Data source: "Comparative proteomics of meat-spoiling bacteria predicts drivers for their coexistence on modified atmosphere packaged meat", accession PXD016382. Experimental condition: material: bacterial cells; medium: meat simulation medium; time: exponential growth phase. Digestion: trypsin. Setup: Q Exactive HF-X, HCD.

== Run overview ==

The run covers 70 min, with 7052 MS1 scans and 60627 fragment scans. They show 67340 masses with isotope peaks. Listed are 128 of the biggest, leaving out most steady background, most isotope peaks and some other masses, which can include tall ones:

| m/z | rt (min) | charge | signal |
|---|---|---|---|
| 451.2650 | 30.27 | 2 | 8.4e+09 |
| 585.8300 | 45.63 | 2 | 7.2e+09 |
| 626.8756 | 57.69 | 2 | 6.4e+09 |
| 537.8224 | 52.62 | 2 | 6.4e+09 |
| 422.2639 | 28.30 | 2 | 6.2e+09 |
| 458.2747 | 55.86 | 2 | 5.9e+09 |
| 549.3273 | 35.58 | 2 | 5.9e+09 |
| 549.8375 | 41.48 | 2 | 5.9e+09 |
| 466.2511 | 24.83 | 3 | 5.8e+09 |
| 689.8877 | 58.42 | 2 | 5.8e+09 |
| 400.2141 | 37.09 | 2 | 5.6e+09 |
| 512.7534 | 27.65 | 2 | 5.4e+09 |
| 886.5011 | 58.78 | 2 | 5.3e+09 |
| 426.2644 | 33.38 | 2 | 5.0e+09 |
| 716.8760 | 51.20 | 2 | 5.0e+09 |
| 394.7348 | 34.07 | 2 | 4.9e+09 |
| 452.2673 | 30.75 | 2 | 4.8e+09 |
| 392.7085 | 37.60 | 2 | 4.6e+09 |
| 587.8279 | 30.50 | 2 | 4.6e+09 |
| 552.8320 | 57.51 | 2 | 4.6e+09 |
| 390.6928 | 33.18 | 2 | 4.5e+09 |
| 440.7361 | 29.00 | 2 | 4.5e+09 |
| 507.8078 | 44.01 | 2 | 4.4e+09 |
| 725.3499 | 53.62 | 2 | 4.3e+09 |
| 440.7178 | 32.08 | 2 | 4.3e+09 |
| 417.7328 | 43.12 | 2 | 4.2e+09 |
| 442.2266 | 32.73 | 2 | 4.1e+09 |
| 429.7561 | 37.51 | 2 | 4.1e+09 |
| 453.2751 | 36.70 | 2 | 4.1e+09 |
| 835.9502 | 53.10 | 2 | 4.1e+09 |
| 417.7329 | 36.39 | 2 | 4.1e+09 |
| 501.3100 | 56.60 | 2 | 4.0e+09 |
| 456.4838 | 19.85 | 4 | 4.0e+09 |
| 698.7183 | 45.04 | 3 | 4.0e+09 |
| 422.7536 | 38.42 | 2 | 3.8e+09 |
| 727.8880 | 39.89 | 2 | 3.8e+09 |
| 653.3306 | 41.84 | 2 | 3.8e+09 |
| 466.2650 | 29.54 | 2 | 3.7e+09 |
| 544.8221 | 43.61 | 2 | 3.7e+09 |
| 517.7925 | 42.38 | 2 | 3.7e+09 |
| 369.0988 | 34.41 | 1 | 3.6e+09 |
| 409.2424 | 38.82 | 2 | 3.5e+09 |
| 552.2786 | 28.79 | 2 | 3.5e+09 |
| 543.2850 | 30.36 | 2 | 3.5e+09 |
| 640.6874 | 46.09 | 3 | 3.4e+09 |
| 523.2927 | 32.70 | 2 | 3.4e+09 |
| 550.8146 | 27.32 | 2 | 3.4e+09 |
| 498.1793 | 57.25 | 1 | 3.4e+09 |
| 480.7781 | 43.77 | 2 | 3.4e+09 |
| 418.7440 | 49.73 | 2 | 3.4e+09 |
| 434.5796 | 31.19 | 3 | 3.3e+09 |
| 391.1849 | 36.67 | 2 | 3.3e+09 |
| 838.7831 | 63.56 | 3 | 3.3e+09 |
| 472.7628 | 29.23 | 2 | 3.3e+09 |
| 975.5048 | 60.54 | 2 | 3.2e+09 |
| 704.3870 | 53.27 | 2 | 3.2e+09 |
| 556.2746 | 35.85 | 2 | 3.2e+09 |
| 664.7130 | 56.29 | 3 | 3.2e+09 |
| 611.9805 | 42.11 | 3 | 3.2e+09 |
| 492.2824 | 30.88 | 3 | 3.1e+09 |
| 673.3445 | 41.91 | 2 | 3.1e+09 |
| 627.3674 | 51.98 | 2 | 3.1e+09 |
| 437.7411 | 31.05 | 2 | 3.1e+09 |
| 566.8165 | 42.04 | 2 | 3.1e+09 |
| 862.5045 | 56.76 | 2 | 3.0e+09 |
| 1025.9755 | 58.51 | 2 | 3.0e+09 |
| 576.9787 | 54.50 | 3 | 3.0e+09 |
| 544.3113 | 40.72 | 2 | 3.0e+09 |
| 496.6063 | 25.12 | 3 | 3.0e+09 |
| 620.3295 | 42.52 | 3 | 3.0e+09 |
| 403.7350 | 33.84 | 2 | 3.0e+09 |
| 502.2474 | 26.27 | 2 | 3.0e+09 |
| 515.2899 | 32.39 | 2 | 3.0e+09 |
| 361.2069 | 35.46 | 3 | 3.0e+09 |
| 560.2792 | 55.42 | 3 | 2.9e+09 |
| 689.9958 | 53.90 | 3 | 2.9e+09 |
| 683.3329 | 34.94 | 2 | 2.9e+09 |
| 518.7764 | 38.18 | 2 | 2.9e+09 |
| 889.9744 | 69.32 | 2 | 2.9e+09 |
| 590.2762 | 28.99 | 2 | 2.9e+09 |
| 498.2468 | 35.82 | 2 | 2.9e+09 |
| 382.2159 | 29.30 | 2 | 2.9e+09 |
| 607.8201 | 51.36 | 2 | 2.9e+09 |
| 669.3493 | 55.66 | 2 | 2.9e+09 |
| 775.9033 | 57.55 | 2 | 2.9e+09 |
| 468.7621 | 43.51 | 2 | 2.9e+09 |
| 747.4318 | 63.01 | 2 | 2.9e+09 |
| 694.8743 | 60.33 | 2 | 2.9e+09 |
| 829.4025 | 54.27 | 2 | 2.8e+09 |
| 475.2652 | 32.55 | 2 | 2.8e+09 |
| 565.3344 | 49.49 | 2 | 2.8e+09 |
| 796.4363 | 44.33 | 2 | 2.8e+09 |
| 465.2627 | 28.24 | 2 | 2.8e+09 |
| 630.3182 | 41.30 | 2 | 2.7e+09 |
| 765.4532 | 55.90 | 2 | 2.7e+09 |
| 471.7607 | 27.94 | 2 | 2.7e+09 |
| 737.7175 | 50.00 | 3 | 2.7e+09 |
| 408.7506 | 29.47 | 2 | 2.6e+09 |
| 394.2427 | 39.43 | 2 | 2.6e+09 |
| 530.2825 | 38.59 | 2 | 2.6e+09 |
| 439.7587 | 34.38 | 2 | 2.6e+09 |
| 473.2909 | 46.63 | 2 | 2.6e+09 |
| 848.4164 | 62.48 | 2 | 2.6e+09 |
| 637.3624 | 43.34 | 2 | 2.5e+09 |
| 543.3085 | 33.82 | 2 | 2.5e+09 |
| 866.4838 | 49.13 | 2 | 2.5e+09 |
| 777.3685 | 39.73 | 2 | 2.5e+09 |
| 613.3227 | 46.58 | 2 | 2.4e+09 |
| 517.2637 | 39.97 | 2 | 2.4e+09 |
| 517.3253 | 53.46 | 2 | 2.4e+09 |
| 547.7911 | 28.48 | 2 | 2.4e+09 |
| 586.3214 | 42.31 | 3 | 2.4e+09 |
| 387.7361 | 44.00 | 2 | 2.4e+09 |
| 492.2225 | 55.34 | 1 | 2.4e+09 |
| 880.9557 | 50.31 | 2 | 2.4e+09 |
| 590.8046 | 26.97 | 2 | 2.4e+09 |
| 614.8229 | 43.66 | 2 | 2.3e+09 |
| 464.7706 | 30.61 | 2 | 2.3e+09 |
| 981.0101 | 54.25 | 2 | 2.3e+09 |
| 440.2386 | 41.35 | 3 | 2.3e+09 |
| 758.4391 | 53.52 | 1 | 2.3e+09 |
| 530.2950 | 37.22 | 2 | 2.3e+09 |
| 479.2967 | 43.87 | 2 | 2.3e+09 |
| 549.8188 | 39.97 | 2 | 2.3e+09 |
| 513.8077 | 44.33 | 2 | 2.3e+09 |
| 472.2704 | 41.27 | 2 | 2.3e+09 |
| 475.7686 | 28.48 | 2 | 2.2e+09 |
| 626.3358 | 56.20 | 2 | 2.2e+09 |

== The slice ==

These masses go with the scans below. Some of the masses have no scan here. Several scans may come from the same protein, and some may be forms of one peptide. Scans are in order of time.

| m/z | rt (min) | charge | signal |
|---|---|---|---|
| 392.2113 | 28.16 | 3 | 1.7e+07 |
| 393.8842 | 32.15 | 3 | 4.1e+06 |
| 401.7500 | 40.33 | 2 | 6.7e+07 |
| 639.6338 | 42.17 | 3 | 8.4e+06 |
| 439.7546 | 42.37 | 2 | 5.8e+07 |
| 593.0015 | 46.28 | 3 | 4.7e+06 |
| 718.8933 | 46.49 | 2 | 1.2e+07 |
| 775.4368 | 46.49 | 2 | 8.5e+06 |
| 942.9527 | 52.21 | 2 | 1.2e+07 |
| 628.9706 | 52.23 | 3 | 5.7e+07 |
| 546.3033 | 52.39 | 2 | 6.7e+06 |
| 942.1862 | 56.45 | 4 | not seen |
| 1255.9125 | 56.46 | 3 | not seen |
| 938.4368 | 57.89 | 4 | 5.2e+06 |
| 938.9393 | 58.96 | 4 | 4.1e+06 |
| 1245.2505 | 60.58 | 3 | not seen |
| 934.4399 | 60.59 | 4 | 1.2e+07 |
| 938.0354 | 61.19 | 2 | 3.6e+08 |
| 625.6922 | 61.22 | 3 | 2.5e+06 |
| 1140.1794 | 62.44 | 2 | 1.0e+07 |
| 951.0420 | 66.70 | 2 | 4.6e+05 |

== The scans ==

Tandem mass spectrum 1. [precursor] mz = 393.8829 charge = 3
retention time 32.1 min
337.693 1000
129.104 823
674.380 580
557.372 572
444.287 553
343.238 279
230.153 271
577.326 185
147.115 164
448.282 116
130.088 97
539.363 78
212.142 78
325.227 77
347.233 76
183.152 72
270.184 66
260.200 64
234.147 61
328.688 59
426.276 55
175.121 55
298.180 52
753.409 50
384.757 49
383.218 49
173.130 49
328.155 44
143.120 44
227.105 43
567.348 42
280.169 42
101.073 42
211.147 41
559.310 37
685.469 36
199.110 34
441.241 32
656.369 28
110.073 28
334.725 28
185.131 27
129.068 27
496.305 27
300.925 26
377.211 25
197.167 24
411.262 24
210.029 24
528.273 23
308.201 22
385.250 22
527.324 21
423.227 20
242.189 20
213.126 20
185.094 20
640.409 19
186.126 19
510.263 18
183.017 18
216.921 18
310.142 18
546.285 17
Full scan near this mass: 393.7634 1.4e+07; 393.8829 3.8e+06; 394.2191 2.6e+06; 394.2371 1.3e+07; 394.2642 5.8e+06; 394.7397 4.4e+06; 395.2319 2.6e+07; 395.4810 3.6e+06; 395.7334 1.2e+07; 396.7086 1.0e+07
Annotated peaks:
- y1, 147.115
- y2, 260.200
- y3, 347.233
- y4, 444.287
- y5, 559.310
- y1-H2O, 129.104
- y1-NH3, 130.088
- y2-H2O, 242.189
- y4-H2O, 426.276
Assignment: IESYKDPSLK
Assignment confidence: good

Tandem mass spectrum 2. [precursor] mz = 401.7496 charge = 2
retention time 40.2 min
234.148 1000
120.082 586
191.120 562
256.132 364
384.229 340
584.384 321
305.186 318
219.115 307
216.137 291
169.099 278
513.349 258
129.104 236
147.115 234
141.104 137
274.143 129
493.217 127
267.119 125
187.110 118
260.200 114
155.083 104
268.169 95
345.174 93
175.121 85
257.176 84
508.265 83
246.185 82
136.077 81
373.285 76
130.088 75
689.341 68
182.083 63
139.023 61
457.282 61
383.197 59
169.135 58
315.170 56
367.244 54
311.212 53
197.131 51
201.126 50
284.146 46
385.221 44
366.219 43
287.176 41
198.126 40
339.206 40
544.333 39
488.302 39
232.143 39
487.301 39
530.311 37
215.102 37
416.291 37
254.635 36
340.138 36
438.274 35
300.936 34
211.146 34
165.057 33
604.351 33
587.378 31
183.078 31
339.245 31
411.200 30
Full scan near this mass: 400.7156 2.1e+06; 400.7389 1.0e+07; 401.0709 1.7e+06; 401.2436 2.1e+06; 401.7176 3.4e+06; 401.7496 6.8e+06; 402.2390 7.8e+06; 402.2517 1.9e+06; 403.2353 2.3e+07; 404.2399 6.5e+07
Annotated peaks:
- y1, 147.115
- y2, 246.185
- y4, 416.291
- y5, 513.349
- y5(2+), 257.176
- y6, 584.384
- b2, 219.115
- y1-H2O, 129.104
- y1-NH3, 130.088
- a2, 191.120
- internal PGI, 268.169
- internal APGI, 339.206
- immonium F, 120.082
Assignment: AFAPGIVK
Assignment confidence: firm

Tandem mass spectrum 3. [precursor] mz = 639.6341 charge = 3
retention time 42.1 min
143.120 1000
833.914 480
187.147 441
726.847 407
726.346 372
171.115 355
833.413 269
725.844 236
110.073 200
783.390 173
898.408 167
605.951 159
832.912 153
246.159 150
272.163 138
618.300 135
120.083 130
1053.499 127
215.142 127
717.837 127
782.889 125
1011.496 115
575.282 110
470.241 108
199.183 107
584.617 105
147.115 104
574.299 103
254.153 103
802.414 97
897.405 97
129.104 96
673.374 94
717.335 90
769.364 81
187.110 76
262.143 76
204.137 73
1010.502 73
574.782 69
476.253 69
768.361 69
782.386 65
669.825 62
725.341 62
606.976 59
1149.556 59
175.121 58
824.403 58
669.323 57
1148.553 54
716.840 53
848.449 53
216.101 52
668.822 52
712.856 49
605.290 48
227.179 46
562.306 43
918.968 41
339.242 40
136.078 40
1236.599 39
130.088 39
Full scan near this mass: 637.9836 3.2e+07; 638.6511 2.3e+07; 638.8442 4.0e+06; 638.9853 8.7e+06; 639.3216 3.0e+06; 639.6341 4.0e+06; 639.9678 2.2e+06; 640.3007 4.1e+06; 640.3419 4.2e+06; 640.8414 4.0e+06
Annotated peaks:
- y1, 147.115
- y2, 204.137
- y6, 574.299
- y7, 673.374
- y8, 802.414
- y9(2+), 470.241
- y10, 1010.502
- y11(2+), 562.306
- y13(2+), 712.856
- y16(3+), 605.951
- y1-H2O, 129.104
- y1-NH3, 130.088
- y2-NH3, 187.110
- a2, 171.115
- precursor-CH4SO(3+), 618.300
- immonium H, 110.073
Assignment: TPM(+15.99)M(+15.99)WDIAHEVGQNAGK
Assignment confidence: firm

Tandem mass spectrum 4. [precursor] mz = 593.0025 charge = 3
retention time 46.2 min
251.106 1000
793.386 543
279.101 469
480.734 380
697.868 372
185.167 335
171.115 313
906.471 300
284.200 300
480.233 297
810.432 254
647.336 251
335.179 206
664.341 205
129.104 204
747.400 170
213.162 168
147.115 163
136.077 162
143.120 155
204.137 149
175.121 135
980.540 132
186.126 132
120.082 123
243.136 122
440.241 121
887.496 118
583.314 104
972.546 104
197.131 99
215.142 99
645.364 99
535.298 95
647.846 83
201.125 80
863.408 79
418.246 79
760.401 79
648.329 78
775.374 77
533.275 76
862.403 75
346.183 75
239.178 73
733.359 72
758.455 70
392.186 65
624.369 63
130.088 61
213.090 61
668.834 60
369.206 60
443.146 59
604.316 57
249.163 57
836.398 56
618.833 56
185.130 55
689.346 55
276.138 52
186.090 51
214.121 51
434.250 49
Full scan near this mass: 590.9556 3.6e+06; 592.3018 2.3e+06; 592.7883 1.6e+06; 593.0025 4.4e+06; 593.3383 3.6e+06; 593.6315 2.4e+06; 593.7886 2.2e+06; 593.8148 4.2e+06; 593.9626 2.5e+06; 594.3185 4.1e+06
Annotated peaks:
- y1, 175.121
- y2, 369.206
- y3, 440.241
- y5, 624.369
- y7, 810.432
- y9, 980.540
- y11(2+), 583.314
- y12(2+), 618.833
- y14(2+), 697.868
- y15(2+), 747.400
- b2, 171.115
- b3, 284.200
- a2, 143.120
- internal GAG, 186.090
Assignment: VALVTGAGQGIGEAIAH(+57.02)R
Assignment confidence: good

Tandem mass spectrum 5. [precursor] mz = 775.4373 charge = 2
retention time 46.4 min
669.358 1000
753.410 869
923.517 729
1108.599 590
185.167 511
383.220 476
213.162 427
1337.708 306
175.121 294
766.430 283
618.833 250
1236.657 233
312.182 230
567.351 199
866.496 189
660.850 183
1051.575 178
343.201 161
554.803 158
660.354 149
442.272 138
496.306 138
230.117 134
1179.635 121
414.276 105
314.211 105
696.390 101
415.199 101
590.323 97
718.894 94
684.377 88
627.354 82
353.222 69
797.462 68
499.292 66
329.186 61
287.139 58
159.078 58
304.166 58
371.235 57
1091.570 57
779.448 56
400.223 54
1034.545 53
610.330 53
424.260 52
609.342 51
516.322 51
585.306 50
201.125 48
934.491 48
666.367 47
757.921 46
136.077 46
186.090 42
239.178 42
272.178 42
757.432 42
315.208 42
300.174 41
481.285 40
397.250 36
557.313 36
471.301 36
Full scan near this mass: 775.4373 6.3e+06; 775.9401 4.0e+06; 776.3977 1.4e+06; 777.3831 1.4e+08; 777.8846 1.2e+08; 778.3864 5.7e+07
Annotated peaks:
- y1, 175.121
- y2, 312.182
- y3, 383.220
- y4, 496.306
- y6, 696.390
- y7, 753.410
- y8, 866.496
- y9, 923.517
- y10, 1051.575
- y11, 1108.599
- y11(2+), 554.803
- y12, 1179.635
- y12(2+), 590.323
- y13, 1236.657
- y13(2+), 618.833
- y14, 1337.708
- y14(2+), 669.358
- y15(2+), 718.894
- b2, 213.162
- b3, 314.211
- b4, 371.235
- b5, 442.272
- b6, 499.292
- b7, 627.354
- b8, 684.377
- b9, 797.462
- y10-NH3, 1034.545
- y11-NH3, 1091.570
- y14-H2O(2+), 660.354
- y14-NH3(2+), 660.850
- b4-H2O, 353.222
- b5-H2O, 424.260
- b6-H2O, 481.285
- b7-H2O, 609.342
- b7-NH3, 610.330
- b8-H2O, 666.367
- b9-H2O, 779.448
- a2, 185.167
- a5, 414.276
- a6, 471.301
- precursor-H2O(2+), 766.430
- internal TG, 159.078
- internal GQ, 186.090
- internal VT, 201.125
- internal TGA, 230.117
- internal TGAG, 287.139
- internal VTGA, 329.186
Assignment: LVTGAGQGIGEAIAHR
Assignment confidence: firm

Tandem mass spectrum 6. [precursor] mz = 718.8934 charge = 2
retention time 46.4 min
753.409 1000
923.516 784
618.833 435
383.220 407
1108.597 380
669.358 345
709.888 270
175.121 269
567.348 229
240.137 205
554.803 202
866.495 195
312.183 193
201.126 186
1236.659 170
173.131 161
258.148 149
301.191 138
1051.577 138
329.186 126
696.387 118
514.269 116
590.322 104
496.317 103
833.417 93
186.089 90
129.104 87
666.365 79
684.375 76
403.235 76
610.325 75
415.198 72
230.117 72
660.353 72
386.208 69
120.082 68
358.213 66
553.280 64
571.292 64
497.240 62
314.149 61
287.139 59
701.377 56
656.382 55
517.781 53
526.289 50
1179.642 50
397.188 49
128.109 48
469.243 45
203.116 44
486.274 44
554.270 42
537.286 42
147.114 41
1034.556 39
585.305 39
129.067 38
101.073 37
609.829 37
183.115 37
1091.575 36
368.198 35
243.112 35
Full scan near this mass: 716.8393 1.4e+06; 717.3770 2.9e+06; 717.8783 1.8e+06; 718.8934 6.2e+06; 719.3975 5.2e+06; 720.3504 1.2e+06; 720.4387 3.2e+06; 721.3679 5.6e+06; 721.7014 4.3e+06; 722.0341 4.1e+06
Compared with scan 5, this peptide measures about 113.09 Da lighter. The two peak together, so the shorter may have broken off the longer in the ion source. Shared peaks include that scan's y10, y11, y11(2+), y12, y12(2+), y13, y13(2+) and y14(2+). Moved by the same mass: scan 5's b3 to 201.126 (b2 here), b4 to 258.148 (b3 here), b5 to 329.186 (b4 here), b6 to 386.208 (b5 here), b7 to 514.269 (b6 here).
Annotated peaks:
- y1, 175.121
- y2, 312.183
- y3, 383.220
- y5, 567.348
- y6, 696.387
- y7, 753.409
- y8, 866.495
- y9, 923.516
- y10, 1051.577
- y10(2+), 526.289
- y11, 1108.597
- y11(2+), 554.803
- y12, 1179.642
- y12(2+), 590.322
- y13, 1236.659
- y13(2+), 618.833
- y14(2+), 669.358
- b2, 201.126
- b3, 258.148
- b4, 329.186
- b5, 386.208
- b6, 514.269
- b7, 571.292
- b8, 684.375
- y10-NH3, 1034.556
- y10-NH3(2+), 517.781
- y11-NH3, 1091.575
- y13-H2O(2+), 609.829
- y13-NH3(2+), 610.325
- y14-H2O(2+), 660.353
- b2-H2O, 183.115
- b3-H2O, 240.137
- b5-H2O, 368.198
- b6-NH3, 497.240
- b7-H2O, 553.280
- b8-H2O, 666.365
- a2, 173.131
- a4, 301.191
- a5, 358.213
- a6, 486.274
- a8, 656.382
- precursor-H2O(2+), 709.888
- internal GA, 129.067
- internal GQ, 186.089
- internal TGA, 230.117
- internal GQG, 243.112
- internal TGAG, 287.139
- internal GAGQ, 314.149
- immonium Q, 101.073
Assignment: VTGAGQGIGEAIAHR
Assignment confidence: firm

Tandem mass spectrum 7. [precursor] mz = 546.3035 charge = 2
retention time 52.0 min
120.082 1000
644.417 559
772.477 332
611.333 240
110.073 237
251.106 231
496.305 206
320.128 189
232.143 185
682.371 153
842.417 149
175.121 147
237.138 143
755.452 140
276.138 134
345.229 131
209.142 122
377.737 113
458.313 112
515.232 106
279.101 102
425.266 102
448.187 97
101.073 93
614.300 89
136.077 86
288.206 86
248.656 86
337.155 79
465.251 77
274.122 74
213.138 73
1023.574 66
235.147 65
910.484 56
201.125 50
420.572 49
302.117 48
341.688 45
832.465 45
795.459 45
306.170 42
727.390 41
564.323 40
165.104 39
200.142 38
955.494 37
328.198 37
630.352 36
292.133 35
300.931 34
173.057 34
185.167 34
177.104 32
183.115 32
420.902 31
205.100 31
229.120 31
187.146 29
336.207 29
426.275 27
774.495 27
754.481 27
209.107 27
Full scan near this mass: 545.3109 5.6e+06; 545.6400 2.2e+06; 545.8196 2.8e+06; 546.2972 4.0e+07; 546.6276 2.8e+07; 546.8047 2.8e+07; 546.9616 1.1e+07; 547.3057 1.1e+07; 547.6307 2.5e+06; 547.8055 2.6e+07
Annotated peaks:
- y1, 175.121
- y2, 232.143
- y3, 345.229
- y4, 458.313
- y6, 644.417
- y7, 772.477
- b2, 173.057
- b3, 320.128
- b4, 448.187
- y3-NH3, 328.198
- y7-NH3, 755.452
- y7-H2O(2+), 377.737
- b3-H2O, 302.117
- a3, 292.133
- internal GF-CO, 177.104
- internal SL-H2O, 183.115
- internal SL, 201.125
- internal GF, 205.100
- internal FQ, 276.138
- immonium Q, 101.073
- immonium F, 120.082
Assignment: DGFQVSLIGR
Assignment confidence: firm

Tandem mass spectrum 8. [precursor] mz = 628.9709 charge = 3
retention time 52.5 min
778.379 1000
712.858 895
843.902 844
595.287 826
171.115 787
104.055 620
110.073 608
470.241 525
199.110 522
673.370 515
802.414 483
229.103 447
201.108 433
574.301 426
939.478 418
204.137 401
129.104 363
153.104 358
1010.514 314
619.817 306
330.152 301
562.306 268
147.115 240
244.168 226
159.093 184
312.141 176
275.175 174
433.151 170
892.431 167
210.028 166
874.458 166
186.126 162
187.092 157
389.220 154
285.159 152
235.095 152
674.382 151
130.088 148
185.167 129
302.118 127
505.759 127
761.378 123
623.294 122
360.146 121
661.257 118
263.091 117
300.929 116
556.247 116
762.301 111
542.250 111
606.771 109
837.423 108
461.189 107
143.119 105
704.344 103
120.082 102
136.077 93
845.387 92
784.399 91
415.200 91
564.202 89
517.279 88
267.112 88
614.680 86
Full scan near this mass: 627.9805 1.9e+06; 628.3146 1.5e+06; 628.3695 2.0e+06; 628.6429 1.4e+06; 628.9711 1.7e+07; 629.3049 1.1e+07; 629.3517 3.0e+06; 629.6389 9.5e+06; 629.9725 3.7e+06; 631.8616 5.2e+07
Relative to scan 3, this peptide measures about 31.99 Da lighter. Recurring here: scan 3's y2, y6, y7, y8, y9(2+), y10, y11(2+) and y13(2+). Shifted by that mass, divided by the ion's charge: scan 3's y16(3+) to 595.287.
Annotated peaks:
- y1, 147.115
- y2, 204.137
- y3, 275.175
- y4, 389.220
- y5, 517.279
- y6, 574.301
- y7, 673.370
- y8, 802.414
- y9, 939.478
- y9(2+), 470.241
- y10, 1010.514
- y10(2+), 505.759
- y11(2+), 562.306
- y12(2+), 619.817
- y13(2+), 712.858
- y14(2+), 778.379
- y15(2+), 843.902
- y16(2+), 892.431
- y16(3+), 595.287
- b2, 199.110
- b3, 330.152
- b6, 762.301
- b9(2+), 542.250
- b10(2+), 606.771
- y1-H2O, 129.104
- y1-NH3, 130.088
- y2-H2O, 186.126
- y8-H2O, 784.399
- y13-NH3(2+), 704.344
- b3-H2O, 312.141
- a2, 171.115
- precursor-NH3(3+), 623.294
- internal PM-CO, 201.108
- internal PM, 229.103
- internal MM-CO, 235.095
- internal MM, 263.091
- internal HE, 267.112
- internal VGQ, 285.159
- internal WD, 302.118
- internal PMM, 360.146
- internal WDI, 415.200
- internal MMWD, 564.202
- internal PMMWD, 661.257
- immonium M, 104.055
- immonium H, 110.073
- immonium W, 159.093
Assignment: TPMMWDIAHEVGQNAGK
Assignment confidence: firm

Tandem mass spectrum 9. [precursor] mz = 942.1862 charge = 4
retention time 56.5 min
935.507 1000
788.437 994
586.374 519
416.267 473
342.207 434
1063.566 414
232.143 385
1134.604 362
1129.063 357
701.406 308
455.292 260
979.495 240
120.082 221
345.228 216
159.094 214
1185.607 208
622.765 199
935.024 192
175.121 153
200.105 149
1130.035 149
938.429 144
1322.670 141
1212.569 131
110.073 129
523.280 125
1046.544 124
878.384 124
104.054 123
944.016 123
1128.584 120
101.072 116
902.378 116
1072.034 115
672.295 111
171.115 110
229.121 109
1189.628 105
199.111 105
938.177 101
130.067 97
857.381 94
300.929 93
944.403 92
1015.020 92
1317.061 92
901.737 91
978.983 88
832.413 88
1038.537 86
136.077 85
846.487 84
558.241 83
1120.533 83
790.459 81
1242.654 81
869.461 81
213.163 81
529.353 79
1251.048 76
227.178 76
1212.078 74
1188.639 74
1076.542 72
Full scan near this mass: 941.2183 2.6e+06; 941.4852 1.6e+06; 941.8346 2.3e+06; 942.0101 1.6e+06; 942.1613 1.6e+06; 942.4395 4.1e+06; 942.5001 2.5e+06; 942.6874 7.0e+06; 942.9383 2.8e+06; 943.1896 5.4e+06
Annotated peaks:
- y1, 175.121
- y2, 232.143
- y3, 345.228
- y4, 416.267
- y5, 529.353
- y6, 586.374
- y7, 701.406
- y8, 788.437
- y9, 935.507
- y10, 1063.566
- y11, 1134.604
- y13, 1322.670
- y23(2+), 1212.078
- b2, 199.111
- b9(2+), 558.241
- b10(2+), 622.765
- b11(2+), 672.295
- b15(2+), 857.381
- b22(2+), 1251.048
- b25(3+), 944.403
- y10-NH3, 1046.544
- y10-H2O(2+), 523.280
- a2, 171.115
- internal AQ, 200.105
- internal DI, 229.121
- immonium Q, 101.072
- immonium M, 104.054
- immonium H, 110.073
- immonium F, 120.082
- immonium W, 159.094
- y23(2+) isotope, 1212.569
Assignment: TPM(+15.99)M(+15.99)WDIAHEVGQNAGKDDEWGMAQFSDGIALGR
Assignment confidence: firm

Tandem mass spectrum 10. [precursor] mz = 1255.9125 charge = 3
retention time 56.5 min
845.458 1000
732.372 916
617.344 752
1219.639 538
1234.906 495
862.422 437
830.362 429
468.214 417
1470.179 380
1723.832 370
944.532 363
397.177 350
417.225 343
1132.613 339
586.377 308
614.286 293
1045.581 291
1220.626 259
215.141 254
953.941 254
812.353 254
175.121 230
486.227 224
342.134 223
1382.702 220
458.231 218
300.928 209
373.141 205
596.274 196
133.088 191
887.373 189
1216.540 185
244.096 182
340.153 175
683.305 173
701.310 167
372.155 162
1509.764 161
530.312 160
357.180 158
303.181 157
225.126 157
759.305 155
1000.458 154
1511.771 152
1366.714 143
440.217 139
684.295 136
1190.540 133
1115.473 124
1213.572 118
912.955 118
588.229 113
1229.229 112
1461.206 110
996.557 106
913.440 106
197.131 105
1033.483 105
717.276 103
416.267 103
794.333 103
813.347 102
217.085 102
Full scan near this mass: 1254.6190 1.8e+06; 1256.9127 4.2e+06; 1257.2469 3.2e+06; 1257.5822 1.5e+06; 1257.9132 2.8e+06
Annotated peaks:
- y1, 175.121
- y4, 416.267
- y6, 586.377
- b9, 1115.473
- b14-NH3(2+), 813.347
Assignment: TPM(+15.99)M(+15.99)WDIAHEVGQNAGKDDEWGMAQFSDGIALGR
Assignment confidence: speculative
Alternative assignments: TPMM(+15.99)WDIAHEVGQNAGKDDEWGM(+15.99)AQFSDGIALGR [speculative]; TPM(+15.99)MWDIAHEVGQNAGKDDEWGM(+15.99)AQFSDGIALGR [speculative]
These differ only in where the modification sits.

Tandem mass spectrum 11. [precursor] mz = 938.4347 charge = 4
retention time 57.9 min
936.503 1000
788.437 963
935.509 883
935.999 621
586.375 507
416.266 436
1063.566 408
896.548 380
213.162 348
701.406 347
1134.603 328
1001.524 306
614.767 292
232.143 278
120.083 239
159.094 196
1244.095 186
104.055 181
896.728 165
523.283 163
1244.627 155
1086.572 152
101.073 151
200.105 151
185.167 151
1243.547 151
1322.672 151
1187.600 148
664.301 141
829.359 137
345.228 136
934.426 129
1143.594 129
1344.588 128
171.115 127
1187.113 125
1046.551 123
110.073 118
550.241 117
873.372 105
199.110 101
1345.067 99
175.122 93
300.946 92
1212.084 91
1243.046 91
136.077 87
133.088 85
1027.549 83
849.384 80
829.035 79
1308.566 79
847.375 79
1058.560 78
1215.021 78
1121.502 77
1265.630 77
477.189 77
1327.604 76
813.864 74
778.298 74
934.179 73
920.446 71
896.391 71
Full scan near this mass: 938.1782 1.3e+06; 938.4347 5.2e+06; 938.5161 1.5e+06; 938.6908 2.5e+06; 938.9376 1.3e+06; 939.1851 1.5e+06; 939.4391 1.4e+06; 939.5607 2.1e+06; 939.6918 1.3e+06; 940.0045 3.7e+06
Annotated peaks:
- y1, 175.122
- y2, 232.143
- y3, 345.228
- y4, 416.266
- y6, 586.375
- y7, 701.406
- y8, 788.437
- y9, 935.509
- y10, 1063.566
- y11, 1134.603
- y13, 1322.672
- y17(2+), 934.426
- b2, 199.110
- b4, 477.189
- b6, 778.298
- b9(2+), 550.241
- b10(2+), 614.767
- b11, 1327.604
- b11(2+), 664.301
- b14(2+), 813.864
- b15(2+), 849.384
- b20(2+), 1121.502
- b22(2+), 1243.046
- b22(3+), 829.035
- b23(2+), 1308.566
- b24(3+), 896.391
- y10-H2O(2+), 523.283
- b7-H2O, 873.372
- a2, 171.115
- internal AQ, 200.105
- immonium Q, 101.073
- immonium M, 104.055
- immonium H, 110.073
- immonium F, 120.083
- immonium W, 159.094
- b24(3+) isotope, 896.728
- b22(2+) isotope, 1243.547
Assignment: TPMM(+15.99)WDIAHEVGQNAGKDDEWGMAQFSDGIALGR at M+1
Assignment confidence: tentative
Alternative assignments: TPM(+15.99)MWDIAHEVGQNAGKDDEWGMAQFSDGIALGR at M+1 [tentative]
These differ only in where the modification sits.

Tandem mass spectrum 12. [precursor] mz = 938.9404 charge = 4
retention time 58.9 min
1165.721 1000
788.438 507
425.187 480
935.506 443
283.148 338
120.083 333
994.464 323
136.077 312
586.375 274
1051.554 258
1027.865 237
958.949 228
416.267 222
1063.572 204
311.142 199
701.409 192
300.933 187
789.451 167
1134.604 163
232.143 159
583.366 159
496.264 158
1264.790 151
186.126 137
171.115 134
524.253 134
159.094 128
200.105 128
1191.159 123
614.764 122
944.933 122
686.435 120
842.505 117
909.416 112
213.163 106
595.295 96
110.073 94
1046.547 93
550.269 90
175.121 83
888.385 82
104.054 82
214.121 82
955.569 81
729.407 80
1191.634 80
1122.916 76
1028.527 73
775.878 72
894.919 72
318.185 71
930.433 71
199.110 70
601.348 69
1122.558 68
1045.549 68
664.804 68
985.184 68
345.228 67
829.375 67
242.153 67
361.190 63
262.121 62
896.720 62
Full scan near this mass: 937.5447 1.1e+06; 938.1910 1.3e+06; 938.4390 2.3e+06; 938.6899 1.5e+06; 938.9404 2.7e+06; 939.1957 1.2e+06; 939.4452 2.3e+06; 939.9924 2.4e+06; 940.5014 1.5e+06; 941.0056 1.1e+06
Annotated peaks:
- y1, 175.121
- y2, 232.143
- y3, 345.228
- y4, 416.267
- y6, 586.375
- y7, 701.409
- y8, 788.438
- y9, 935.506
- y10, 1063.572
- y11, 1134.604
- b2, 199.110
- b10(2+), 614.764
- y10-H2O, 1045.549
- y10-NH3, 1046.547
- a2, 171.115
- internal GIA, 242.153
- immonium M, 104.054
- immonium H, 110.073
- immonium F, 120.083
- immonium W, 159.094
Assignment: TPMM(+15.99)WDIAHEVGQNAGKDDEWGMAQFSDGIALGR at M+3
Assignment confidence: speculative
Alternative assignments: TPM(+15.99)MWDIAHEVGQNAGKDDEWGMAQFSDGIALGR at M+3 [speculative]; TPMMW(+15.99)DIAHEVGQNAGKDDEWGMAQFSDGIALGR at M+3 [speculative]; TPMMWDIAHEVGQNAGKDDEWGM(+15.99)AQFSDGIALGR at M+3 [speculative]
These differ only in where the modification sits.

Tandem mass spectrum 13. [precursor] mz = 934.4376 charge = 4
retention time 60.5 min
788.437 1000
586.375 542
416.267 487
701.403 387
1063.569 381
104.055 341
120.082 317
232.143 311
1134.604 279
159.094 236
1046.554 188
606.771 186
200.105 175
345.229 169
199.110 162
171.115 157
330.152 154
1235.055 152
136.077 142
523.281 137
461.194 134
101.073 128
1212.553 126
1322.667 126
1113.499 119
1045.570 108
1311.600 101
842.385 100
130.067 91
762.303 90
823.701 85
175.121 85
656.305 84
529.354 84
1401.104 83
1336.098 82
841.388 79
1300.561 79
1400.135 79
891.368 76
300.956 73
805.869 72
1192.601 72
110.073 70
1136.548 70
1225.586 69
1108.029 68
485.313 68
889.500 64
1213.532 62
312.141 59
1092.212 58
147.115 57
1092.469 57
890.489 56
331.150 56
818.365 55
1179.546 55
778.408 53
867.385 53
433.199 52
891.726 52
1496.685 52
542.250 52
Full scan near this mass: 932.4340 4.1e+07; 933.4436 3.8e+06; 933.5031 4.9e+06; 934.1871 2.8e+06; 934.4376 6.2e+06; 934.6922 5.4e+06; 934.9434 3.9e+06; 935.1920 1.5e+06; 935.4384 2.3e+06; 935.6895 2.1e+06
Annotated peaks:
- y1, 175.121
- y2, 232.143
- y3, 345.229
- y4, 416.267
- y5, 529.354
- y6, 586.375
- y7, 701.403
- y8, 788.437
- y10, 1063.569
- y11, 1134.604
- y13, 1322.667
- b2, 199.110
- b3, 330.152
- b4, 461.194
- b6, 762.303
- b9(2+), 542.250
- b10(2+), 606.771
- b11, 1311.600
- b11(2+), 656.305
- b13, 1496.685
- b14(2+), 805.869
- b15(2+), 841.388
- b20(2+), 1113.499
- b22(2+), 1235.055
- b22(3+), 823.701
- b23(2+), 1300.561
- b23(3+), 867.385
- b24(2+), 1336.098
- y10-H2O(2+), 523.281
- b3-H2O, 312.141
- a2, 171.115
- a4, 433.199
- internal AQ, 200.105
- internal MAQ, 331.150
- immonium Q, 101.073
- immonium M, 104.055
- immonium H, 110.073
- immonium F, 120.082
- immonium W, 159.094
Assignment: TPMMWDIAHEVGQNAGKDDEWGMAQFSDGIALGR at M+1
Assignment confidence: firm

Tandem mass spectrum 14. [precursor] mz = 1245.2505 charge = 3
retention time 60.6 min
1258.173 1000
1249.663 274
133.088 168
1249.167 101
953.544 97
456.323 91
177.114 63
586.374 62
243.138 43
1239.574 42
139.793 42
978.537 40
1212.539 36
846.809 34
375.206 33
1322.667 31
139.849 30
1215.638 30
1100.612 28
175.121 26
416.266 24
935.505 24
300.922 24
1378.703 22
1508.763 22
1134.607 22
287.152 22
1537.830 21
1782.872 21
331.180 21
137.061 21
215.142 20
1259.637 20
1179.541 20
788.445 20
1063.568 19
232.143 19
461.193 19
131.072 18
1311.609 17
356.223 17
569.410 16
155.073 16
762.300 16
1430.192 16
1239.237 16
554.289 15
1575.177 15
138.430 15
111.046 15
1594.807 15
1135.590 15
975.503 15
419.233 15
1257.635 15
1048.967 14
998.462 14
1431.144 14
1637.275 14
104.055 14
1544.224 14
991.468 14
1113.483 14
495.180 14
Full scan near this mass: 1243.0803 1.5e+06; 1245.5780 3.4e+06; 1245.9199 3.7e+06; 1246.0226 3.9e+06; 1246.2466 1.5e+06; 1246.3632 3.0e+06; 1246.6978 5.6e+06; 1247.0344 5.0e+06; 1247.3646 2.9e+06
Compared with scan 9, this peptide measures about 31.99 Da lighter. Recurring here: scan 9's y2, y4, y6, y8, y9, y10, y11 and y13.
Annotated peaks:
- y1, 175.121
- y2, 232.143
- y4, 416.266
- y6, 586.374
- y8, 788.445
- y9, 935.505
- y10, 1063.568
- y11, 1134.607
- y13, 1322.667
- y14, 1508.763
- y18(2+), 998.462
- y27(2+), 1430.192
- y29(2+), 1544.224
- y30(2+), 1637.275
- b4, 461.193
- b6, 762.300
- b10, 1212.539
- b11, 1311.609
- b18(2+), 991.468
- b19(2+), 1048.967
- b20(2+), 1113.483
- precursor-H2O(3+), 1239.237
- precursor-NH3(3+), 1239.574
- immonium M, 104.055
Assignment: TPMMWDIAHEVGQNAGKDDEWGMAQFSDGIALGR
Assignment confidence: firm

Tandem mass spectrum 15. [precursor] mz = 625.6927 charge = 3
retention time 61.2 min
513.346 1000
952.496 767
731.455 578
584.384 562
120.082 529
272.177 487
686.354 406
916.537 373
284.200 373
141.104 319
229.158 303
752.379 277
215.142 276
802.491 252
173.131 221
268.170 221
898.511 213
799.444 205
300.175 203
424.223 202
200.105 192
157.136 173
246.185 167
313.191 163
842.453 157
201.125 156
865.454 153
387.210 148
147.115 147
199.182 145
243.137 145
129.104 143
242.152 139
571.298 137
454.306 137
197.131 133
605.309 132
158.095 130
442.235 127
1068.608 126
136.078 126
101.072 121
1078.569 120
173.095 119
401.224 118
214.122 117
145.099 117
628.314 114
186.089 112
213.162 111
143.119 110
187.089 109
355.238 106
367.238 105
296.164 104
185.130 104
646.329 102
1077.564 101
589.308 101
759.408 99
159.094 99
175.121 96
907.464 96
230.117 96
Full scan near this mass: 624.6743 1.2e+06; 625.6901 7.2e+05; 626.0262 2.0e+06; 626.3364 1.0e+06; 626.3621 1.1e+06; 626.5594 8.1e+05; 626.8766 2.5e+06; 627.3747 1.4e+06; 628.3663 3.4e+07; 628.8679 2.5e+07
Relative to scan 2, this peptide measures about 1072.57 Da heavier. Recurring here: scan 2's y1, y2, y5 and y6.
Annotated peaks:
- y1, 147.115
- y2, 246.185
- y5, 513.346
- y6, 584.384
- y7, 731.455
- y8, 802.491
- y9, 916.537
- b2, 243.137
- b4, 442.235
- b5, 589.308
- b6, 646.329
- b7, 759.408
- y1-H2O, 129.104
- y2-NH3, 229.158
- b3-H2O, 296.164
- b4-H2O, 424.223
- b5-H2O, 571.298
- b6-H2O, 628.314
- b8-H2O, 842.453
- a2, 215.142
- internal LA-CO, 157.136
- internal NA-CO, 158.095
- internal TV-CO, 173.131
- internal LA, 185.130
- internal NA, 186.089
- internal AQ, 200.105
- internal TV, 201.125
- internal IV, 213.162
- internal VN, 214.122
- internal PGI, 268.170
- internal LAQ, 313.191
- internal PGIV, 367.238
- internal AFAP, 387.210
- immonium Q, 101.072
- immonium F, 120.082
Assignment: ELAQFGITVNAFAPGIVK
Assignment confidence: firm

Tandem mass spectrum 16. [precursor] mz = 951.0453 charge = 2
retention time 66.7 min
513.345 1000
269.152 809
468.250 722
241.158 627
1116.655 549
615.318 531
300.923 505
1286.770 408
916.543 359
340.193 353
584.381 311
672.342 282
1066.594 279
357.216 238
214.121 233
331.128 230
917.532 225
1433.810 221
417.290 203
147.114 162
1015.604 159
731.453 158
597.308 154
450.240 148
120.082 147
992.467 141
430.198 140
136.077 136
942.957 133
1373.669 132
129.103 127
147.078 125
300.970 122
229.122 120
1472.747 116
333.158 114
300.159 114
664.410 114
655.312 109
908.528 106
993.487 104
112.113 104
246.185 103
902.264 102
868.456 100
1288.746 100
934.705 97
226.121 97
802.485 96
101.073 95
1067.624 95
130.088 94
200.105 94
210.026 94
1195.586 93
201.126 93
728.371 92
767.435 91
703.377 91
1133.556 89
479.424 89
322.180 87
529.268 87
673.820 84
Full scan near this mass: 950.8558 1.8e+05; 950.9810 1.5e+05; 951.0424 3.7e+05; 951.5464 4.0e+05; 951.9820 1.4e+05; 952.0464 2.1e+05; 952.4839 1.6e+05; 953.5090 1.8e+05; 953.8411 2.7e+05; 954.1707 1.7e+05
Relative to scan 15, this peptide measures about 26.02 Da heavier. The peaks in common include scan 15's y1, y2, y5, y6, y7, y8 and y9. Shifted by that mass: that scan's b2 to 269.152, b4 to 468.250, b5 to 615.318, b6 to 672.342.
Annotated peaks:
- y1, 147.114
- y2, 246.185
- y5, 513.345
- y6, 584.381
- y7, 731.453
- y8, 802.485
- y9, 916.543
- y10, 1015.604
- y11, 1116.655
- y13, 1286.770
- y14, 1433.810
- b2, 269.152
- b3, 340.193
- b4, 468.250
- b5, 615.318
- b6, 672.342
- y1-H2O, 129.103
- y1-NH3, 130.088
- b3-H2O, 322.180
- b4-H2O, 450.240
- b5-H2O, 597.308
- b6-NH3, 655.312
- b8-H2O, 868.456
- a2, 241.158
- internal AQ, 200.105
- internal TV, 201.126
- internal VN, 214.121
- internal APG, 226.121
- internal QFG, 333.158
- immonium Q, 101.073
- immonium F, 120.082
Assignment: (+26.02)-ELAQFGITVNAFAPGIVK
Assignment confidence: good

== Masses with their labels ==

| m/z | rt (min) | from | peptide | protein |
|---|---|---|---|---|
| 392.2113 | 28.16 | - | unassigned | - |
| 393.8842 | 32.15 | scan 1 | IESYKDPSLK | - |
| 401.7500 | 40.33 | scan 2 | AFAPGIVK | diacetyl reductase [(S)-acetoin forming] (A0ABS7V0Y1) |
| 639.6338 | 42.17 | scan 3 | TPM(+15.99)M(+15.99)WDIAHEVGQNAGK | diacetyl reductase [(S)-acetoin forming] (A0ABS7V0Y1) |
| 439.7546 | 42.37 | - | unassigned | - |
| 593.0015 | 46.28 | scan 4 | VALVTGAGQGIGEAIAH(+57.02)R | diacetyl reductase [(S)-acetoin forming] (A0ABS7V0Y1) |
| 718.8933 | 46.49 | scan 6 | VTGAGQGIGEAIAHR | diacetyl reductase [(S)-acetoin forming] (A0ABS7V0Y1) |
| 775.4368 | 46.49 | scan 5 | LVTGAGQGIGEAIAHR | diacetyl reductase [(S)-acetoin forming] (A0ABS7V0Y1) |
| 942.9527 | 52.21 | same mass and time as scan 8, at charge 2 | TPMMWDIAHEVGQNAGK | diacetyl reductase [(S)-acetoin forming] (A0ABS7V0Y1) |
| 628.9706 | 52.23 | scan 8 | TPMMWDIAHEVGQNAGK | diacetyl reductase [(S)-acetoin forming] (A0ABS7V0Y1) |
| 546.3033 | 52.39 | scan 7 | DGFQVSLIGR | diacetyl reductase [(S)-acetoin forming] (A0ABS7V0Y1) |
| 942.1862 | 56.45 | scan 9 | TPM(+15.99)M(+15.99)WDIAHEVGQNAGKDDEWGMAQFSDGIALGR | diacetyl reductase [(S)-acetoin forming] (A0ABS7V0Y1) |
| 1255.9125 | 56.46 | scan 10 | TPM(+15.99)M(+15.99)WDIAHEVGQNAGKDDEWGMAQFSDGIALGR (only a guess) | diacetyl reductase [(S)-acetoin forming] (A0ABS7V0Y1), if the peptide is right |
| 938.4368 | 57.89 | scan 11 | TPMM(+15.99)WDIAHEVGQNAGKDDEWGMAQFSDGIALGR at M+1 (site uncertain) | diacetyl reductase [(S)-acetoin forming] (A0ABS7V0Y1) |
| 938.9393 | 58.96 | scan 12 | TPMM(+15.99)WDIAHEVGQNAGKDDEWGMAQFSDGIALGR at M+3 (site uncertain) | diacetyl reductase [(S)-acetoin forming] (A0ABS7V0Y1) |
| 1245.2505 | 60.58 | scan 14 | TPMMWDIAHEVGQNAGKDDEWGMAQFSDGIALGR | diacetyl reductase [(S)-acetoin forming] (A0ABS7V0Y1) |
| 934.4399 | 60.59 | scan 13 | TPMMWDIAHEVGQNAGKDDEWGMAQFSDGIALGR at M+1 | diacetyl reductase [(S)-acetoin forming] (A0ABS7V0Y1) |
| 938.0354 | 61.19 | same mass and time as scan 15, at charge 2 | ELAQFGITVNAFAPGIVK | diacetyl reductase [(S)-acetoin forming] (A0ABS7V0Y1) |
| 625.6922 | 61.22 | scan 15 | ELAQFGITVNAFAPGIVK | diacetyl reductase [(S)-acetoin forming] (A0ABS7V0Y1) |
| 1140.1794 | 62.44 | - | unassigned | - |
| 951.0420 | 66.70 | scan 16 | (+26.02)-ELAQFGITVNAFAPGIVK | diacetyl reductase [(S)-acetoin forming] (A0ABS7V0Y1) |

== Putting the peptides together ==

- Scans 2, 3, 4, 5, 6, 7, 8, 9, 11, 12, 13, 14, 15 and 16: 8 peptides of diacetyl reductase [(S)-acetoin forming] (KIJ07_01135, A0ABS7V0Y1). These scans cover residues 4-21, 25-34 and 169-220 of its 256 residues. Scan 10 may belong here too.